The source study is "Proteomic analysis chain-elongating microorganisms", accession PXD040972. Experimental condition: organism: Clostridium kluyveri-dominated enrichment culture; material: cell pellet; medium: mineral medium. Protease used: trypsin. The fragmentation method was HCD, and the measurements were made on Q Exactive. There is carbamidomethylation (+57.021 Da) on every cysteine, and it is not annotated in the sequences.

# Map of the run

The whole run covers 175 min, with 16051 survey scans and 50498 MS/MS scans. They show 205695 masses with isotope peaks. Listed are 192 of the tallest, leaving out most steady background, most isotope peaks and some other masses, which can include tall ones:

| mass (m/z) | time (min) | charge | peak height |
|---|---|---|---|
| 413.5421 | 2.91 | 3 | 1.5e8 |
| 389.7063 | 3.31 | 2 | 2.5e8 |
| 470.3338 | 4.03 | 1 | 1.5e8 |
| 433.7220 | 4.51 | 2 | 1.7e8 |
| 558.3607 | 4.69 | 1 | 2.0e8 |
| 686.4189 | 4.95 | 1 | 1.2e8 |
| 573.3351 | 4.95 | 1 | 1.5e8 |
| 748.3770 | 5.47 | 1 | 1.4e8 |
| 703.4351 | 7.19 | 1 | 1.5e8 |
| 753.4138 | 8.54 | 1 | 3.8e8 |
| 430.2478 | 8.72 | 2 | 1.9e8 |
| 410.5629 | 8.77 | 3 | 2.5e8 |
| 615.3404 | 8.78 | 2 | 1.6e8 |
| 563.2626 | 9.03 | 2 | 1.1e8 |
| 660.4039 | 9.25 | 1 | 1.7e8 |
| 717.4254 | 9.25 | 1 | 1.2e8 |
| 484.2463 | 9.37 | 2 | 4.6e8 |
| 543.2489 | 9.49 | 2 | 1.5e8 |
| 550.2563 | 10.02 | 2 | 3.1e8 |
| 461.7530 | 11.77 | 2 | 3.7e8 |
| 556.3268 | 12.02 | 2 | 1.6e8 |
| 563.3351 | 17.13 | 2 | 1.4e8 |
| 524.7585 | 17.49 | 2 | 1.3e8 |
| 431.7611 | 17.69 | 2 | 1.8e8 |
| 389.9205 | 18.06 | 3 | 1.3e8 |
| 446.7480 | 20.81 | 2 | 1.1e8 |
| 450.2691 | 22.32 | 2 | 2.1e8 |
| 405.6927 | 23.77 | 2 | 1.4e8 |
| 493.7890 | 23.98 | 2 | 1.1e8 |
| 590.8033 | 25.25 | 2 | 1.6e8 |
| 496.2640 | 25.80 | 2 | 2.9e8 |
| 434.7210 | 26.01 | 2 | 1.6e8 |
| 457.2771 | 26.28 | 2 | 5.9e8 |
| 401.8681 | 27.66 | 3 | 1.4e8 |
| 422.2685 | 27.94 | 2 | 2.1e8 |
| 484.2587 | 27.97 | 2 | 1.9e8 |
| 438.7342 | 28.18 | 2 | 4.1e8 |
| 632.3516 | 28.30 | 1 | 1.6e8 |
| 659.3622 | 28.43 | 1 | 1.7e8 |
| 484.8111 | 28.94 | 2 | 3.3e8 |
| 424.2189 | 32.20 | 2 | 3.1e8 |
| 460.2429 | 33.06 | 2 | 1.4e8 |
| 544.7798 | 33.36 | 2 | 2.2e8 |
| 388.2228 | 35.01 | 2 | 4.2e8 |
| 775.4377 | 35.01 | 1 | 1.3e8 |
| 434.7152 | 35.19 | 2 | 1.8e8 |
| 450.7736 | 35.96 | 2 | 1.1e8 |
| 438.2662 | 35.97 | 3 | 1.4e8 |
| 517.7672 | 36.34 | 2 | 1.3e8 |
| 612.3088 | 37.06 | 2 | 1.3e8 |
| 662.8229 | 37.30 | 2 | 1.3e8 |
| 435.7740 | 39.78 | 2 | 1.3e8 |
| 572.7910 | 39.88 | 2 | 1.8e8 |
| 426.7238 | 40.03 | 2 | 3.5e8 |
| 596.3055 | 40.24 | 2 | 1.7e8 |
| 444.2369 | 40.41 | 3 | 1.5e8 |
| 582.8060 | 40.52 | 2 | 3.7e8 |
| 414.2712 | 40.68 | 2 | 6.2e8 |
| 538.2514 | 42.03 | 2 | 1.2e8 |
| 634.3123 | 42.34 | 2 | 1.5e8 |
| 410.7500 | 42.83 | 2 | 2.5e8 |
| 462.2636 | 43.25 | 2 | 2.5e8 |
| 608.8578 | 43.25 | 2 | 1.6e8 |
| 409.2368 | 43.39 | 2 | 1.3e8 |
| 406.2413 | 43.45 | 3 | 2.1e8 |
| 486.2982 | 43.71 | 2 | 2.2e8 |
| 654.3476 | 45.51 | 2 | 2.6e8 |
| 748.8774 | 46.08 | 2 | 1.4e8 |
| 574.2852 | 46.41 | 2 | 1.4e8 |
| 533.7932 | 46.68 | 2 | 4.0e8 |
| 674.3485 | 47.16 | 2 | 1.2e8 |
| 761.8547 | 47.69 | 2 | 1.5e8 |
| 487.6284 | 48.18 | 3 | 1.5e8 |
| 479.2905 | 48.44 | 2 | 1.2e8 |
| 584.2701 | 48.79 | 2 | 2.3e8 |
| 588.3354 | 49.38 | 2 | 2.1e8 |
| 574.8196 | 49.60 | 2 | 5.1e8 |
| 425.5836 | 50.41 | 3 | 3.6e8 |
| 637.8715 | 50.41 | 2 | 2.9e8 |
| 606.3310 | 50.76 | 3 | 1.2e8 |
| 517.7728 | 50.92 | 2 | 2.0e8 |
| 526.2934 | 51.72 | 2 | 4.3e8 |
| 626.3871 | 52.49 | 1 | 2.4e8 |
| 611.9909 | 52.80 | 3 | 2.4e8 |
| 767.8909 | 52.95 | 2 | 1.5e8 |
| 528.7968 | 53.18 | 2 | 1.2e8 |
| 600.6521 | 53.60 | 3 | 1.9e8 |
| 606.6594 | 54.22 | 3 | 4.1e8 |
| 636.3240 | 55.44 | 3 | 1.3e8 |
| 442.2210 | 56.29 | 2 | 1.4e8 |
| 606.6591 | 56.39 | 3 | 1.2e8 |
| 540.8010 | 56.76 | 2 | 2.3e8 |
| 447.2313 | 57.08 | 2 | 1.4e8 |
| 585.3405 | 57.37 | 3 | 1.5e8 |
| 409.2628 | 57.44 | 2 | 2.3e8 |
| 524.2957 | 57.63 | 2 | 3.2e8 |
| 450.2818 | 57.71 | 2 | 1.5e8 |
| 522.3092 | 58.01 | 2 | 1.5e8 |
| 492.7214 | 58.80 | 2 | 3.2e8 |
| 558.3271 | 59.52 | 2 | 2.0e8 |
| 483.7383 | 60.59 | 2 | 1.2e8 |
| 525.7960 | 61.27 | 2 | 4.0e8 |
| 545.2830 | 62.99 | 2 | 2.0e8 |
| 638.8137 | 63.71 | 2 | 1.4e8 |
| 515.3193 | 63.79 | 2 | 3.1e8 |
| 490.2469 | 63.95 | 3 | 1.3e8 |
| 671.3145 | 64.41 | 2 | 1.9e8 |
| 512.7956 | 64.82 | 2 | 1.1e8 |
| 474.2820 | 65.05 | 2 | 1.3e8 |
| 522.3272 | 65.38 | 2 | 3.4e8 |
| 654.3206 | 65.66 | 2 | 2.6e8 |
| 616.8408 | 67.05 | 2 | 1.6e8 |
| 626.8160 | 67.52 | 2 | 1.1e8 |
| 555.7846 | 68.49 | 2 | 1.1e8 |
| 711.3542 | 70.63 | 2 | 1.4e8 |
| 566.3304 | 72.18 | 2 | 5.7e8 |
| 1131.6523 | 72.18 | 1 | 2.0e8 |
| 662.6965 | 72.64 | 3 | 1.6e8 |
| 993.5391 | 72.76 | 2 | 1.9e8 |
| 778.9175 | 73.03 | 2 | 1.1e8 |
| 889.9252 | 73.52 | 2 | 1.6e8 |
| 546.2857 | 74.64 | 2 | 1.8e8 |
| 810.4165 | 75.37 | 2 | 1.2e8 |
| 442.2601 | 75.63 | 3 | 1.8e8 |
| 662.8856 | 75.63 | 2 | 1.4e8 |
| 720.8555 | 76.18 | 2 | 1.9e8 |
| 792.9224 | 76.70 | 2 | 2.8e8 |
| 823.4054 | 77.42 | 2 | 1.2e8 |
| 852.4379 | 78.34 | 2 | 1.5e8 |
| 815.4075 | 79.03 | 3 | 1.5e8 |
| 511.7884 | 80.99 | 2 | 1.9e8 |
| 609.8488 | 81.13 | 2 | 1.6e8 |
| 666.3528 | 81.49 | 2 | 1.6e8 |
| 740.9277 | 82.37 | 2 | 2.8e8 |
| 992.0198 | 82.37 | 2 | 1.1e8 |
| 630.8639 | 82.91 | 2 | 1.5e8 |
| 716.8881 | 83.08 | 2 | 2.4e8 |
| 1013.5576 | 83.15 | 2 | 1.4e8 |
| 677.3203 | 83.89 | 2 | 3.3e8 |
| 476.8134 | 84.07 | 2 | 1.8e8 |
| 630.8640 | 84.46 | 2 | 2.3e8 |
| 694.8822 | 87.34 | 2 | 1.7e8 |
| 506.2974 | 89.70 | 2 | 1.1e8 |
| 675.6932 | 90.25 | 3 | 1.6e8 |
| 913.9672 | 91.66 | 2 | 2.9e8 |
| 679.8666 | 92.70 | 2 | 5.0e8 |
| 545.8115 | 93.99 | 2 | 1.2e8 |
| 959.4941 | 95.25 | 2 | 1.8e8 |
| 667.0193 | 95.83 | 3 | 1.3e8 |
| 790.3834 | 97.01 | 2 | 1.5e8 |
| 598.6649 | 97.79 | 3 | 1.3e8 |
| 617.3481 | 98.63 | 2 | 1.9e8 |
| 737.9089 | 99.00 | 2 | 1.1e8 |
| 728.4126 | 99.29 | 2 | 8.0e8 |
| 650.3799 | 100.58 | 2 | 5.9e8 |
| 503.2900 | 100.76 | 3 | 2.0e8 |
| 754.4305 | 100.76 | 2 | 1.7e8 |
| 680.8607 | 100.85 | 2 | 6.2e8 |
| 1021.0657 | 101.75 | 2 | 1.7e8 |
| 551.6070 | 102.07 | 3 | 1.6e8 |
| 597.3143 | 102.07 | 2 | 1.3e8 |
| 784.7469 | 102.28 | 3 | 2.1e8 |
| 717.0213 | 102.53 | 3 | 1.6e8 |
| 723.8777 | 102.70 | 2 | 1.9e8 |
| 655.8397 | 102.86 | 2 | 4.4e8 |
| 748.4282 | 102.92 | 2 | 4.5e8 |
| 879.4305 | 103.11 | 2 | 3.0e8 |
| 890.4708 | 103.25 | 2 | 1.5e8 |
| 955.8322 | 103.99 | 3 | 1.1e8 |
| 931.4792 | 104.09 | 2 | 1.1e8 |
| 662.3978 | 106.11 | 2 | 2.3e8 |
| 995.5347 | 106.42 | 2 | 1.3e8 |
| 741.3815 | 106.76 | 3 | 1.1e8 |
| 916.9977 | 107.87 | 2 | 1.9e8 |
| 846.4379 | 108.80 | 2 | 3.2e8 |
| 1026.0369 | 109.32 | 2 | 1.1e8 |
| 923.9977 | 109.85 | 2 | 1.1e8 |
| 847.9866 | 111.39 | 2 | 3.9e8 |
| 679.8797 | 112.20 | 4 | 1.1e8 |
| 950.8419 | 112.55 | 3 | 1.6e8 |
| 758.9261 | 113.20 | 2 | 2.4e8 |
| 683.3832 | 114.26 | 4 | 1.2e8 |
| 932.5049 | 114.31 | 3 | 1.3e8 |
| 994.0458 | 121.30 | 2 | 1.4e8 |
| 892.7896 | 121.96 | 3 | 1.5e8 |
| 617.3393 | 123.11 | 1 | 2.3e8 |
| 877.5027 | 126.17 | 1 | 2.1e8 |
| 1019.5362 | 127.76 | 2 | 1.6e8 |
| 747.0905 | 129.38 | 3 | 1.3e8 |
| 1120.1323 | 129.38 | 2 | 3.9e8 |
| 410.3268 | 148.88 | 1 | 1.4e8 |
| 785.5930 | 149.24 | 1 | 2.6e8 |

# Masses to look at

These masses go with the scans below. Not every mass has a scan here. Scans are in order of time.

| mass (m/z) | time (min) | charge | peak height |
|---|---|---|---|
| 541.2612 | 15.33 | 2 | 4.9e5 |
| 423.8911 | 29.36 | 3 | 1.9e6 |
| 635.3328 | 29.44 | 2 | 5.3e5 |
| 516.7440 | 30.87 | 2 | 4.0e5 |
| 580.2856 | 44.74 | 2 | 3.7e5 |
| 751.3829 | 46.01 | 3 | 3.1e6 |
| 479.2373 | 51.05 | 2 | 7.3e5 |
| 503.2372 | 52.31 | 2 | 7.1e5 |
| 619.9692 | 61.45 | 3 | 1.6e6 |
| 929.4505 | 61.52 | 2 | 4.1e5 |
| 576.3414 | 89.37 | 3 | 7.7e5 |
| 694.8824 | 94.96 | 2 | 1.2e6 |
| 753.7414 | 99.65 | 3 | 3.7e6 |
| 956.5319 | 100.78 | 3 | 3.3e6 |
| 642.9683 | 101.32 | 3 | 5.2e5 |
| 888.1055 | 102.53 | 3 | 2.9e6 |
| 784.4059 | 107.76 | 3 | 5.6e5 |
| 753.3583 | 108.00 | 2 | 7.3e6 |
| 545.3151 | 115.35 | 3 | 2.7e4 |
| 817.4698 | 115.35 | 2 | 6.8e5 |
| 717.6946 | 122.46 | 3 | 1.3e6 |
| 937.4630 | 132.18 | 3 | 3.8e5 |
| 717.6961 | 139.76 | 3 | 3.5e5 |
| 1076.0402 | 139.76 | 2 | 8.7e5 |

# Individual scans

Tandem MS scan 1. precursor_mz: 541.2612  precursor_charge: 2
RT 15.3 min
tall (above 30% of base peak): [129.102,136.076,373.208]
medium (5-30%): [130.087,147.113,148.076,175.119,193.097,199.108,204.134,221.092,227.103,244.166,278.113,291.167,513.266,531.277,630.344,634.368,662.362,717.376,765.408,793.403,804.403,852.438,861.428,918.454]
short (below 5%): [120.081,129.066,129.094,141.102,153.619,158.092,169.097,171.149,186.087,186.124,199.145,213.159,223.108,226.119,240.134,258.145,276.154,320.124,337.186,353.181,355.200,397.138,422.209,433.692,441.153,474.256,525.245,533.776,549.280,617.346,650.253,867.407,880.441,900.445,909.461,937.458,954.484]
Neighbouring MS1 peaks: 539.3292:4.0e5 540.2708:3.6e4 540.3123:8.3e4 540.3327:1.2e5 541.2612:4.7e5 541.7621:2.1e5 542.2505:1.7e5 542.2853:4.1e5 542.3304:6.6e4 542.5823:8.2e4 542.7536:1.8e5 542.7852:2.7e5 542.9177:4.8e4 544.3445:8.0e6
Annotated peaks: y1 +K 147.113; y2 +E 276.154; y3 +P 373.208; y4 +T 474.256; y5 +G 531.277; y6 +V 630.344; y7 +S 717.376; y8 +S 804.403; y9 +G 861.428; y10 +G 918.454; b2 +YG 221.092; b3 +G 278.113; y1-18 129.102; y1-17 130.087; y2-18 258.145; y3-18 355.200; y5-18 513.266; y9-18^2 422.209; y10-18 900.445; a2 193.097; TP internal 199.108; PE internal 227.103; immonium Y 136.076
Rank 1: YGGSSVGTPEK, probability 99%

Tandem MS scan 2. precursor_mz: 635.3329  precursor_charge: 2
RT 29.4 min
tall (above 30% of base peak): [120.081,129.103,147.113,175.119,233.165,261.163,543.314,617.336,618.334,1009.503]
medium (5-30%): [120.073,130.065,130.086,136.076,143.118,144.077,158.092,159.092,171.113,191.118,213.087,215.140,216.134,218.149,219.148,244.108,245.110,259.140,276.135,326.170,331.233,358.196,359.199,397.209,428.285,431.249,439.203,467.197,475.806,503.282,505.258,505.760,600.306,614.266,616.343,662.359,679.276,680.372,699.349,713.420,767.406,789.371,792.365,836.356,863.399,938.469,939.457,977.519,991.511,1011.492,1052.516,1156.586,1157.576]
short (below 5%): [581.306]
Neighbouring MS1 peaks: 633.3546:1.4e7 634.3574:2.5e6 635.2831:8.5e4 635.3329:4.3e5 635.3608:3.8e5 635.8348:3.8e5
Annotated peaks: y1 +K 147.113; y2 +A 218.149; y3 +L 331.233; y5 +PD 543.314; y6 +H 680.372; y7 +S 767.406; y9 +GN 938.469; y10 +A 1009.503; y10^2 505.258; y11 +F 1156.586; b2 +IF 261.163; b10 1052.516; y1-18 129.103; y1-17 130.086; y6-18 662.359; a2 233.165; PD internal 213.087; FAG internal 276.135; PDL internal 326.170; PDLA internal 397.209; immonium F 120.081
Rank 1: IFAGNSHPDLAK, probability 99%

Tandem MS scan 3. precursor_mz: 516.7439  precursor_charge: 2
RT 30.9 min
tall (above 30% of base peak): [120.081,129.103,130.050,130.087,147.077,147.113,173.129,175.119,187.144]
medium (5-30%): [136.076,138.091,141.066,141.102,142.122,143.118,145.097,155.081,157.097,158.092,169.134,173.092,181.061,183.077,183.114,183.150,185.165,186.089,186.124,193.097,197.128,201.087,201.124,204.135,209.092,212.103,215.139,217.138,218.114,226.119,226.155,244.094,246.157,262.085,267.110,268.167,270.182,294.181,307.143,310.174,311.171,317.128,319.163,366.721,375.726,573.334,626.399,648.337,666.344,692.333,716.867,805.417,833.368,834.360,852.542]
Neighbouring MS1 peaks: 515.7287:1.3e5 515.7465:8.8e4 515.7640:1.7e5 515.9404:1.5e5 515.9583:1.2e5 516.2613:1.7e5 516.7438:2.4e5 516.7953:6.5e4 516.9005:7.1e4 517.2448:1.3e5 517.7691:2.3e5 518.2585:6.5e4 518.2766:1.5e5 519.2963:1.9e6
Annotated peaks: -
Rank 1: not identified

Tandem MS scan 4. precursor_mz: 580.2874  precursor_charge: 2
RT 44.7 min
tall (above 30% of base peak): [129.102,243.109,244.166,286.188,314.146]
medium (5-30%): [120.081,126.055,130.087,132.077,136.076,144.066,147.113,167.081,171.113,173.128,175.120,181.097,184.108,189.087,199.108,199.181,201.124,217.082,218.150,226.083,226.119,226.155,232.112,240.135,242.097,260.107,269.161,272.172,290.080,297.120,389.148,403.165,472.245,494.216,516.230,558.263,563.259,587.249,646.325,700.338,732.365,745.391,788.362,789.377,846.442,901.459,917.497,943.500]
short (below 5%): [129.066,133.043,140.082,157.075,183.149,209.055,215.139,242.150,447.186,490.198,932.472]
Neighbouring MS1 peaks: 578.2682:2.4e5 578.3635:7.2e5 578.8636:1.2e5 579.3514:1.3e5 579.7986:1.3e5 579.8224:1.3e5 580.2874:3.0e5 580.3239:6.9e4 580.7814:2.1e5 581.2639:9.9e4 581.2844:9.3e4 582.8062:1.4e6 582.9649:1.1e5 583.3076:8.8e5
Annotated peaks: y1 +K 147.113; y2 +P 244.166; y5 +CEI 646.325; y6 +V 745.391; y7 +T 846.442; y8 +P 943.500; y8^2 472.245; b2 +DT 217.082; y1-18 129.102; y1-17 130.087; y2-18 226.155; a2 189.087; immonium C(cam) 133.043
Rank 1: DTPTVCEIPK, probability 99%

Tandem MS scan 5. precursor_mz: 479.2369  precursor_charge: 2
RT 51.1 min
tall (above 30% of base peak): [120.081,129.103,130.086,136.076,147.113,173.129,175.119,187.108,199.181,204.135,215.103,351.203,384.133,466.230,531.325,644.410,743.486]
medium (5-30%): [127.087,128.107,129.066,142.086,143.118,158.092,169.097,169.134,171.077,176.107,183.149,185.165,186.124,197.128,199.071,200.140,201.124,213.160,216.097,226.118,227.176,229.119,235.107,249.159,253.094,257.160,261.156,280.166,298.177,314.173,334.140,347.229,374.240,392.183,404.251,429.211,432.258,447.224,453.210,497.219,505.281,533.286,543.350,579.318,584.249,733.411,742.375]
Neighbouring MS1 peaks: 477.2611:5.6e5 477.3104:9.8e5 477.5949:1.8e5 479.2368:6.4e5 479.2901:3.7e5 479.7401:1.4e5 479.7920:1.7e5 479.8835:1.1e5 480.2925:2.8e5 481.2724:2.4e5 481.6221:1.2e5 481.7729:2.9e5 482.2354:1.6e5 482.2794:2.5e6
Annotated peaks: y1 +K 147.113; y2 +G 204.135; y3 +F 351.203; y4 +D 466.230; y5 +I 579.318; y6 +Y 742.375; b2 +TN 216.097; y1-18 129.103; y1-17 130.086; y2-18 186.124; y2-17 187.108; b2-17 199.071; YID internal 392.183; immonium F 120.081; immonium Y 136.076
Rank 1: TNYIDFGK, probability 99%

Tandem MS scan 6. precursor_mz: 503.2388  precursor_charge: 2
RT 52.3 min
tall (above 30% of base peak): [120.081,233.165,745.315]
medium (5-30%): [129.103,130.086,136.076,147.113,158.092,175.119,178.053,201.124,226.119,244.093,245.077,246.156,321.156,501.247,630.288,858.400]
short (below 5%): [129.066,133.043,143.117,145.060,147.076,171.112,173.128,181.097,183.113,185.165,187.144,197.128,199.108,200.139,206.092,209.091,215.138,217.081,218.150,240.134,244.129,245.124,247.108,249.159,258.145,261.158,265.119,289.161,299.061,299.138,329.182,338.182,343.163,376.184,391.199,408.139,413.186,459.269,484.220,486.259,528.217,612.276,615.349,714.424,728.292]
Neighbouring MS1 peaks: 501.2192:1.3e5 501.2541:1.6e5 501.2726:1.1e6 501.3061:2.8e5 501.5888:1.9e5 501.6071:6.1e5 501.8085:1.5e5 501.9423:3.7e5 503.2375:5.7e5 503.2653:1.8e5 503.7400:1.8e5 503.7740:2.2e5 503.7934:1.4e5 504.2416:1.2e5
Annotated peaks: y1 +R 175.119; y2 +Y 338.182; y3 +Y 501.247; y4 +E 630.288; y5 +D 745.315; y6 +I 858.400; b2 +FI 261.158; b3 +D 376.184; y1-17 158.092; y2-17 321.156; y3-17 484.220; y4-18 612.276; y5-17 728.292; a2 233.165; DE-28 internal 217.081; DE internal 245.077; DEY internal 408.139; immonium F 120.081; immonium Y 136.076
Rank 1: FIDEYYR, probability 99%

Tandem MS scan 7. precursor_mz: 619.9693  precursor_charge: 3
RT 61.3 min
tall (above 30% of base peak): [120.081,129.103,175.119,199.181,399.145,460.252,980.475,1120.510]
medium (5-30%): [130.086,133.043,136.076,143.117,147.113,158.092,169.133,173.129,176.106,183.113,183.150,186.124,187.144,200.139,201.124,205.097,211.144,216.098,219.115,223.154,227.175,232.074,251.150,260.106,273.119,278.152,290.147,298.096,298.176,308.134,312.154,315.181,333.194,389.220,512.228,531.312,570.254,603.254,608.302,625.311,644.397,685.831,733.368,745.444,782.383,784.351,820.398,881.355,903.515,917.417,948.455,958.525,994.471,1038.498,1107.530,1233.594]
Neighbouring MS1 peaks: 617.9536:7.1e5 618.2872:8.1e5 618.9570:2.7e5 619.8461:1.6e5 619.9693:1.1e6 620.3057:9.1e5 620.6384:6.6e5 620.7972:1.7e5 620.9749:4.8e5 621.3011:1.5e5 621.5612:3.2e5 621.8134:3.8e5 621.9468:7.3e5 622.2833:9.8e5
Annotated peaks: y1 +R 175.119; y2 +D 290.147; y3 +V 389.220; y4 +A 460.252; y6 +IC 733.368; y7 +S 820.398; y9 +GA 948.455; y11 +GN[Deamidated] 1120.510; y12 +L 1233.594; y13^2 +H 685.831; b2 +II 227.175; b5 +TCH 625.311; b10 1038.498; y1-17 158.092; y2-17 273.119; y5-17 603.254; y12-18^2 608.302; b11-18 1107.530; a2 199.181; GAS internal 216.098; TCH internal 399.145; ITCH internal 512.228; immonium C(cam) 133.043
Rank 1: IITCHLGN[Deamidated]GASICAVDR, probability 98%

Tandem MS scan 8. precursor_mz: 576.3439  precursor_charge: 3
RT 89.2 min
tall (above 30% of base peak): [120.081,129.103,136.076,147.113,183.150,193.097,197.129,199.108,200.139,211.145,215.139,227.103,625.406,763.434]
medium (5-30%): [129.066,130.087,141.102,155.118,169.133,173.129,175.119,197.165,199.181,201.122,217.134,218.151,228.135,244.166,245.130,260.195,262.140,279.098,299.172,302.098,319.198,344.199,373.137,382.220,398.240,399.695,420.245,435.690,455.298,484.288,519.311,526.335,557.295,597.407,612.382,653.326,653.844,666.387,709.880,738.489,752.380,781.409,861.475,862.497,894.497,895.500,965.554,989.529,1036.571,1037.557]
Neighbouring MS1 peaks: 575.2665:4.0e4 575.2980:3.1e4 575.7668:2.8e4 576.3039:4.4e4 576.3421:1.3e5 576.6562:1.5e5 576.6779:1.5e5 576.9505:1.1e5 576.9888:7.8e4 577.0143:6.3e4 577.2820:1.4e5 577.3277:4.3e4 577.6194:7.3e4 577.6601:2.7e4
Annotated peaks: y1 +K 147.113; y2 +A 218.151; y3 +T 319.198; y4 +T 420.245; y5 +V 519.311; y6 +F 666.387; y7 +P 763.434; y7^2 382.220; y9 +PE 989.529; b4 455.298; b5 +A 526.335; b6 +V 625.406; b7 +L 738.489; y1-18 129.103; y1-17 130.087; y2-18 200.139; y2-17 201.122; b2-17 211.145; a6 597.407; NLA internal 299.172; PFV internal 344.199; VNLA internal 398.240; immonium F 120.081
Rank 1: KVNLAVLPEPFVTTAK, probability 99%

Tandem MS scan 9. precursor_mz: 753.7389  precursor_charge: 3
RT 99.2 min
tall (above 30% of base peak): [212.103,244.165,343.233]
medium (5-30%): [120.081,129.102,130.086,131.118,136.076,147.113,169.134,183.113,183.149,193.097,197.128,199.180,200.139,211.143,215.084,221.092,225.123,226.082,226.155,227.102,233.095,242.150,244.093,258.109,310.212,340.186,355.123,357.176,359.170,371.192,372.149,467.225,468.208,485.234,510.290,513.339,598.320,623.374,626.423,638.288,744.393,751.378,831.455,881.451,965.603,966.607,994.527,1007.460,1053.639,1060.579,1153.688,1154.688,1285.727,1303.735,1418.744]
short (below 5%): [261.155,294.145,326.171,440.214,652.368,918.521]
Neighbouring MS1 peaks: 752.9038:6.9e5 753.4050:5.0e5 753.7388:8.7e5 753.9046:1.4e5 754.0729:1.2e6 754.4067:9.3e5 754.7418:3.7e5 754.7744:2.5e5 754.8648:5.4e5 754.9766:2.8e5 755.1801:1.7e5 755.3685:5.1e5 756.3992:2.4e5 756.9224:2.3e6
Annotated peaks: y1 +K 147.113; y2 +P 244.165; y8 744.393; y9 +H 881.451; y10 +L 994.527; y13 +PIV 1303.735; y13^2 652.368; y16^2 +PNF 831.455; b2 +IQ 242.150; b3 +E 371.192; b4 +N 485.234; b5 +L 598.320; y1-18 129.102; y1-17 130.086; y2-18 226.155; y13-18 1285.727; b2-17 225.123; b4-18 467.225; b4-17 468.208; PIV internal 310.212; ENL internal 357.176; PNF internal 359.170; QEN internal 372.149; immonium F 120.081
Rank 1: IQENLPNFPIVLHGASAVDPK, probability 98%

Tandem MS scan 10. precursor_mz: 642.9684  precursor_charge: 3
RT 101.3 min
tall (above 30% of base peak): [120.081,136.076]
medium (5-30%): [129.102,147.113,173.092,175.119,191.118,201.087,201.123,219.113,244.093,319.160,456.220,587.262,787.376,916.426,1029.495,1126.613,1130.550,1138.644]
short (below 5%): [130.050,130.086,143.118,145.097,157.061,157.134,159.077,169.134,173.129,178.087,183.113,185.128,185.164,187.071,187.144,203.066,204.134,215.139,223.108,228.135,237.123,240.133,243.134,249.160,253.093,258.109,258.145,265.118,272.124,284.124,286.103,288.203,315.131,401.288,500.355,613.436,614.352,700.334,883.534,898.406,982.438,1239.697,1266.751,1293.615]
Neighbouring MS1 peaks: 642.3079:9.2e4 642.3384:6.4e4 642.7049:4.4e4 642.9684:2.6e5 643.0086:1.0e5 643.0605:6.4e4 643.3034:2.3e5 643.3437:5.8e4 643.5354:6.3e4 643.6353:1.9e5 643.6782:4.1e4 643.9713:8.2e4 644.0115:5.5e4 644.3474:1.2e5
Annotated peaks: y1 +K 147.113; y2 +G 204.134; y3 +D 319.160; y4 +H 456.220; y5 +M 587.262; y7 +SL 787.376; y8 +E 916.426; y9 +I 1029.495; y10 +T 1130.550; y11 +Y 1293.615; b2 +FA 219.113; y1-18 129.102; y1-17 130.086; a2 191.118; AT-28 internal 145.097; GE-28 internal 159.077; AT internal 173.092; SL-28 internal 173.129; SL-18 internal 183.113; GE internal 187.071; TI-28 internal 187.144; EA internal 201.087; SL internal 201.123; TI internal 215.139; TY-28 internal 237.123; IE internal 243.134; GGE internal 244.093; HD internal 253.093; GEA internal 258.109; TY internal 265.118; AGGE internal 315.131; immonium F 120.081; immonium Y 136.076
Rank 1: FAGGEATYTIESLMHDGK, probability 99%

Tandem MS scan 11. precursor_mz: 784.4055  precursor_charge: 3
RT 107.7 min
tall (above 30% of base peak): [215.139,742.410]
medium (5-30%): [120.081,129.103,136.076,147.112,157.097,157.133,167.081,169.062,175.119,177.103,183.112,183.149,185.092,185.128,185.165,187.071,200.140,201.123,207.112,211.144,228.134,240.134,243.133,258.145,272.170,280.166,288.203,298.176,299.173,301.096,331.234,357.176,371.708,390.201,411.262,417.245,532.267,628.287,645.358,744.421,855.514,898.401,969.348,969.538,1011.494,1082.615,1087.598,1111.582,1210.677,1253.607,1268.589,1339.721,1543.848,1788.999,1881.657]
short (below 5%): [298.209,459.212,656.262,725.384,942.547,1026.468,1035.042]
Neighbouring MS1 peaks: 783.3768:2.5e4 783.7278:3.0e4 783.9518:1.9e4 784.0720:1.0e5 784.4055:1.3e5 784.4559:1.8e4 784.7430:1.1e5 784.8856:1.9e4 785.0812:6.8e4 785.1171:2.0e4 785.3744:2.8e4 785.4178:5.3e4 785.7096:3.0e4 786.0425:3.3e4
Annotated peaks: -
Rank 1: unassigned

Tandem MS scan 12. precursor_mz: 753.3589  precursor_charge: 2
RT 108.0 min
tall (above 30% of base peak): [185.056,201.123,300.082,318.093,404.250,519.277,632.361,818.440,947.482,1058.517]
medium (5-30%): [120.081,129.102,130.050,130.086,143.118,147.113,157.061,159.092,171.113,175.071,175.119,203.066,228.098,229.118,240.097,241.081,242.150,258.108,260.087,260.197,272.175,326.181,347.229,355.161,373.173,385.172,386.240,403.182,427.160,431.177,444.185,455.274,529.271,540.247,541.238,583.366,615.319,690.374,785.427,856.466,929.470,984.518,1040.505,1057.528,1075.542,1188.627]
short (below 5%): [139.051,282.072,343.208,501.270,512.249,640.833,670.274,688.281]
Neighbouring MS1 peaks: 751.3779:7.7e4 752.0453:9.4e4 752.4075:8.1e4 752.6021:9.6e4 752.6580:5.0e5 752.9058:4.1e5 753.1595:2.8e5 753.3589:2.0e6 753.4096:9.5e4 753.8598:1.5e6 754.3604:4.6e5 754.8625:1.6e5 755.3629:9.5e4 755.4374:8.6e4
Annotated peaks: y1 +K 147.113; y2 +I 260.197; y3 +S 347.229; y4 +G 404.250; y5 +D 519.277; y6 +I 632.361; y7 +W 818.440; y8 +E 947.482; y9 +Q 1075.542; y10 +I 1188.627; b2 +DS 203.066; b3 +D 318.093; b4 +I 431.177; b6 +QE 688.281; y1-18 129.102; y1-17 130.086; y4-18 386.240; y5-18 501.270; y8-18 929.470; y9-18 1057.528; y9-17 1058.517; y9-18^2 529.271; b2-18 185.056; b3-18 300.082; b6-18 670.274; a2 175.071; a4 403.182; SI internal 201.123; DI internal 229.118; QE-18 internal 240.097; IQ internal 242.150; QE internal 258.108; DGS internal 260.087; IDGS internal 373.173; QEW internal 444.185; immonium W 159.092
Rank 1: DSDIQEWIDGSIK, probability 99%
Further peaks fit a co-eluting peptide: RANVKPEQIDEVIFGNVIQAGLGQSPAR/4 at m/z 752.41, with y1 175.119; y3 343.208; y6 615.319; y8 785.427; y9 856.466; y10 984.518

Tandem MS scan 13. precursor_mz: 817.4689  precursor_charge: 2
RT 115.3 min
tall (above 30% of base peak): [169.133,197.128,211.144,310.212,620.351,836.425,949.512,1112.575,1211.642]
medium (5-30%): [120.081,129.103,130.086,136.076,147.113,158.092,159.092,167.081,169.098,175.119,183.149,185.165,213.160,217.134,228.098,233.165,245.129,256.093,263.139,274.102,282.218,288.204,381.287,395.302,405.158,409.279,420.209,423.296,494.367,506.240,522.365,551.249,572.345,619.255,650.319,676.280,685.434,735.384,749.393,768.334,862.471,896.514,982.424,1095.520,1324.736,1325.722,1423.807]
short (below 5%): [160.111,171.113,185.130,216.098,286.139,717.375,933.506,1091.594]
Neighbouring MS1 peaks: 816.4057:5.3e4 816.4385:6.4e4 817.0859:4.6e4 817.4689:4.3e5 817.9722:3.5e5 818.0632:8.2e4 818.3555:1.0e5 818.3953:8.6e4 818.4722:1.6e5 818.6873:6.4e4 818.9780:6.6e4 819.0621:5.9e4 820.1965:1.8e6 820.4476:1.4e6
Annotated peaks: y1 +R 175.119; y2 +I 288.204; y5 +GFQ 620.351; y6 +N[Deamidated] 735.384; y7 +T 836.425; y8 +L 949.512; y9 +Y 1112.575; y10 +V 1211.642; y11 +I 1324.736; y12 +V 1423.807; b2 +IP 211.144; b3 +V 310.212; b4 +I 423.296; b5 +V 522.365; b6 +Y 685.434; y1-17 158.092; a2 183.149; a3 282.218; a4 395.302; a5 494.367; PV-28 internal 169.133; VI-28 internal 185.165; PV internal 197.128; VI internal 213.160; TN[Deamidated]G-18 internal 256.093; VY internal 263.139; TN[Deamidated]G internal 274.102; PVIV internal 409.279; PVIVY internal 572.345; immonium F 120.081; immonium Y 136.076
Rank 1: IPVIVYLTN[Deamidated]GFQIR, probability 99%

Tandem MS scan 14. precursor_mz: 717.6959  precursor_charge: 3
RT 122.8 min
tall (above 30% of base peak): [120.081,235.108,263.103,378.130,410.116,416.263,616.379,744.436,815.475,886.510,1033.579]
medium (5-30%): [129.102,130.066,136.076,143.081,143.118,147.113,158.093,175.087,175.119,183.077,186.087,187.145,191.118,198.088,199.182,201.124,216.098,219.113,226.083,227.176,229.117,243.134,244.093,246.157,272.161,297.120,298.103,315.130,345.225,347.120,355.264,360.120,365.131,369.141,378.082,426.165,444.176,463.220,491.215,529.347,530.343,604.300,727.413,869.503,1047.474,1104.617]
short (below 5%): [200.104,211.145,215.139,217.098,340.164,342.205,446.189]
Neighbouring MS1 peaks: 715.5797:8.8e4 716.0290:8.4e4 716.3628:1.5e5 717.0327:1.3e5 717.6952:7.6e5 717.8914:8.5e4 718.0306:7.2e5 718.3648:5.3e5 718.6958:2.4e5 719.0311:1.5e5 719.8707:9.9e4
Annotated peaks: y1 +R 175.119; y2 +A 246.157; y3 +V 345.225; y4 +A 416.263; y5 +I 529.347; y6 +S 616.379; y7 +Q 744.436; y8 +A 815.475; y9 +A 886.510; y10 +F 1033.579; y11 +A 1104.617; b2 +DF 263.103; b3 +D 378.130; b4 +L 491.215; b5 +I 604.300; b9 1047.474; y1-17 158.093; y7-17 727.413; b3-18 360.120; a2 235.108; a4 463.220; AA internal 143.081; AN internal 186.087; AF-28 internal 191.118; QS-18 internal 198.088; LI-28 internal 199.182; AQ internal 200.104; SI internal 201.124; IE-28 internal 215.139; QS internal 216.098; AF internal 219.113; NE-18 internal 226.083; LI internal 227.176; DL internal 229.117; IE internal 243.134; NE internal 244.093; SIA internal 272.161; EAN-18 internal 297.120; EAN internal 315.130; DLI internal 342.205; EANE internal 444.176; immonium F 120.081
Rank 1: DFDLIEANEAFAAQSIAVAR, probability 99%

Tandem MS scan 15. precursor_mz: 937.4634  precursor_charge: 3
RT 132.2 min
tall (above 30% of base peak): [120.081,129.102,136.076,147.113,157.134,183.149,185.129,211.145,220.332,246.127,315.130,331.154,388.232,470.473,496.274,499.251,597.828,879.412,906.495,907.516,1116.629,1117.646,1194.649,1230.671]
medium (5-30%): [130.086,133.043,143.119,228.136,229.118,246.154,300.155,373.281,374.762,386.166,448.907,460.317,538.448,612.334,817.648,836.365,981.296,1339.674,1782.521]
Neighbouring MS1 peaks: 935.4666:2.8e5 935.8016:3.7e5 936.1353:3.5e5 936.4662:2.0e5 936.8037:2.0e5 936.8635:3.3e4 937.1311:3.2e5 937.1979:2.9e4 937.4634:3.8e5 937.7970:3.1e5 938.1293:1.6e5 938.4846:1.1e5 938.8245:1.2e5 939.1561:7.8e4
Annotated peaks: y1 +K 147.113; y3 +LI 373.281; y4 +S 460.317; y8 906.495; y10 +PL 1116.629; y11 +N 1230.671; b2 +AL 185.129; b3 +D 300.155; b5 +QA 499.251; b6 +L 612.334; y1-18 129.102; y1-17 130.086; a2 157.134; DQA internal 315.130; immonium C(cam) 133.043; immonium Y 136.076
Rank 1: ALDQALSNSEYNCINPLSVMESLIK via the M+1 peak, probability 85%

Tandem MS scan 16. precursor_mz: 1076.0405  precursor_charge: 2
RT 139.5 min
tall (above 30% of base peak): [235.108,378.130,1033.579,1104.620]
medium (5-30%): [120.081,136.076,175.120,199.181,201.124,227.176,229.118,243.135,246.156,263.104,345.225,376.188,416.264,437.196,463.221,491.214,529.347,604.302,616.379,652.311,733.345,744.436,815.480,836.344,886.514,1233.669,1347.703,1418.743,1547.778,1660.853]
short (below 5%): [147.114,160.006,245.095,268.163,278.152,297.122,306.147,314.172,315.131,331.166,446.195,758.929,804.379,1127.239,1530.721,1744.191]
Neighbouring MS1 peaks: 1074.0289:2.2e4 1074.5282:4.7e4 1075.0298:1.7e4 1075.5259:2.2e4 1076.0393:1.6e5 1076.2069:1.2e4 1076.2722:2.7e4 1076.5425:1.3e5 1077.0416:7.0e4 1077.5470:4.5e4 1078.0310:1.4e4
The same neutral mass as scan 14, at another charge, but 17 min later. Shared peaks include scan 14's y4, y5, y6, y7, y8, y9, y10 and y11.
Annotated peaks: y1 +R 175.120; y2 +A 246.156; y3 +V 345.225; y4 +A 416.264; y5 +I 529.347; y6 +S 616.379; y7 +Q 744.436; y8 +A 815.480; y9 +A 886.514; y10 +F 1033.579; y11 +A 1104.620; y12 +E 1233.669; y13 +N 1347.703; y14 +A 1418.743; y15 +E 1547.778; y16 +I 1660.853; b2 +DF 263.104; b3 +D 378.130; b4 +L 491.214; b5 +I 604.302; b6 +E 733.345; b7 +A 804.379; b2-18 245.095; a2 235.108; a4 463.221; LI-28 internal 199.181; SI internal 201.124; LI internal 227.176; DL internal 229.118; IE internal 243.135; EAN-18 internal 297.122; IEA internal 314.172; EAN internal 315.131; FDL internal 376.188; immonium F 120.081
Rank 1: DFDLIEANEAFAAQSIAVAR, probability 99%

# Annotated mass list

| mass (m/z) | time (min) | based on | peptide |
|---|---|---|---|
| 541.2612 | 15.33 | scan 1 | YGGSSVGTPEK |
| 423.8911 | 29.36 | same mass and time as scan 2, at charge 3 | IFAGNSHPDLAK |
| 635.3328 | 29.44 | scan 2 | IFAGNSHPDLAK |
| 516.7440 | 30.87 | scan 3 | unlabelled |
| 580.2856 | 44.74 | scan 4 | DTPTVCEIPK |
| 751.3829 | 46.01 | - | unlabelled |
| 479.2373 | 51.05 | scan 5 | TNYIDFGK |
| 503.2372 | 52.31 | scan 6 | FIDEYYR |
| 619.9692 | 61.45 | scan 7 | IITCHLGN[Deamidated]GASICAVDR |
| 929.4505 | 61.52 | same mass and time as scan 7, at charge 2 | IITCHLGN[Deamidated]GASICAVDR |
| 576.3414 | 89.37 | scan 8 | KVNLAVLPEPFVTTAK |
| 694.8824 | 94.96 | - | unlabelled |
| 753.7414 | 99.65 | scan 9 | IQENLPNFPIVLHGASAVDPK |
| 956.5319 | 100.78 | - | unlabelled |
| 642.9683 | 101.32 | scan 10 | FAGGEATYTIESLMHDGK |
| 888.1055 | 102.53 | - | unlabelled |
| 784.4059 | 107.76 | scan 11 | unlabelled |
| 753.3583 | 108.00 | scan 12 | DSDIQEWIDGSIK |
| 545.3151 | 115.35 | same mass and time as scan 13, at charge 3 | IPVIVYLTN[Deamidated]GFQIR |
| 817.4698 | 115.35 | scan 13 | IPVIVYLTN[Deamidated]GFQIR |
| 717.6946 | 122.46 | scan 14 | DFDLIEANEAFAAQSIAVAR |
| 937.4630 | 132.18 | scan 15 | ALDQALSNSEYNCINPLSVMESLIK via the M+1 peak |
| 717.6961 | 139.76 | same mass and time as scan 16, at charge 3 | DFDLIEANEAFAAQSIAVAR |
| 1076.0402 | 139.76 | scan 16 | DFDLIEANEAFAAQSIAVAR |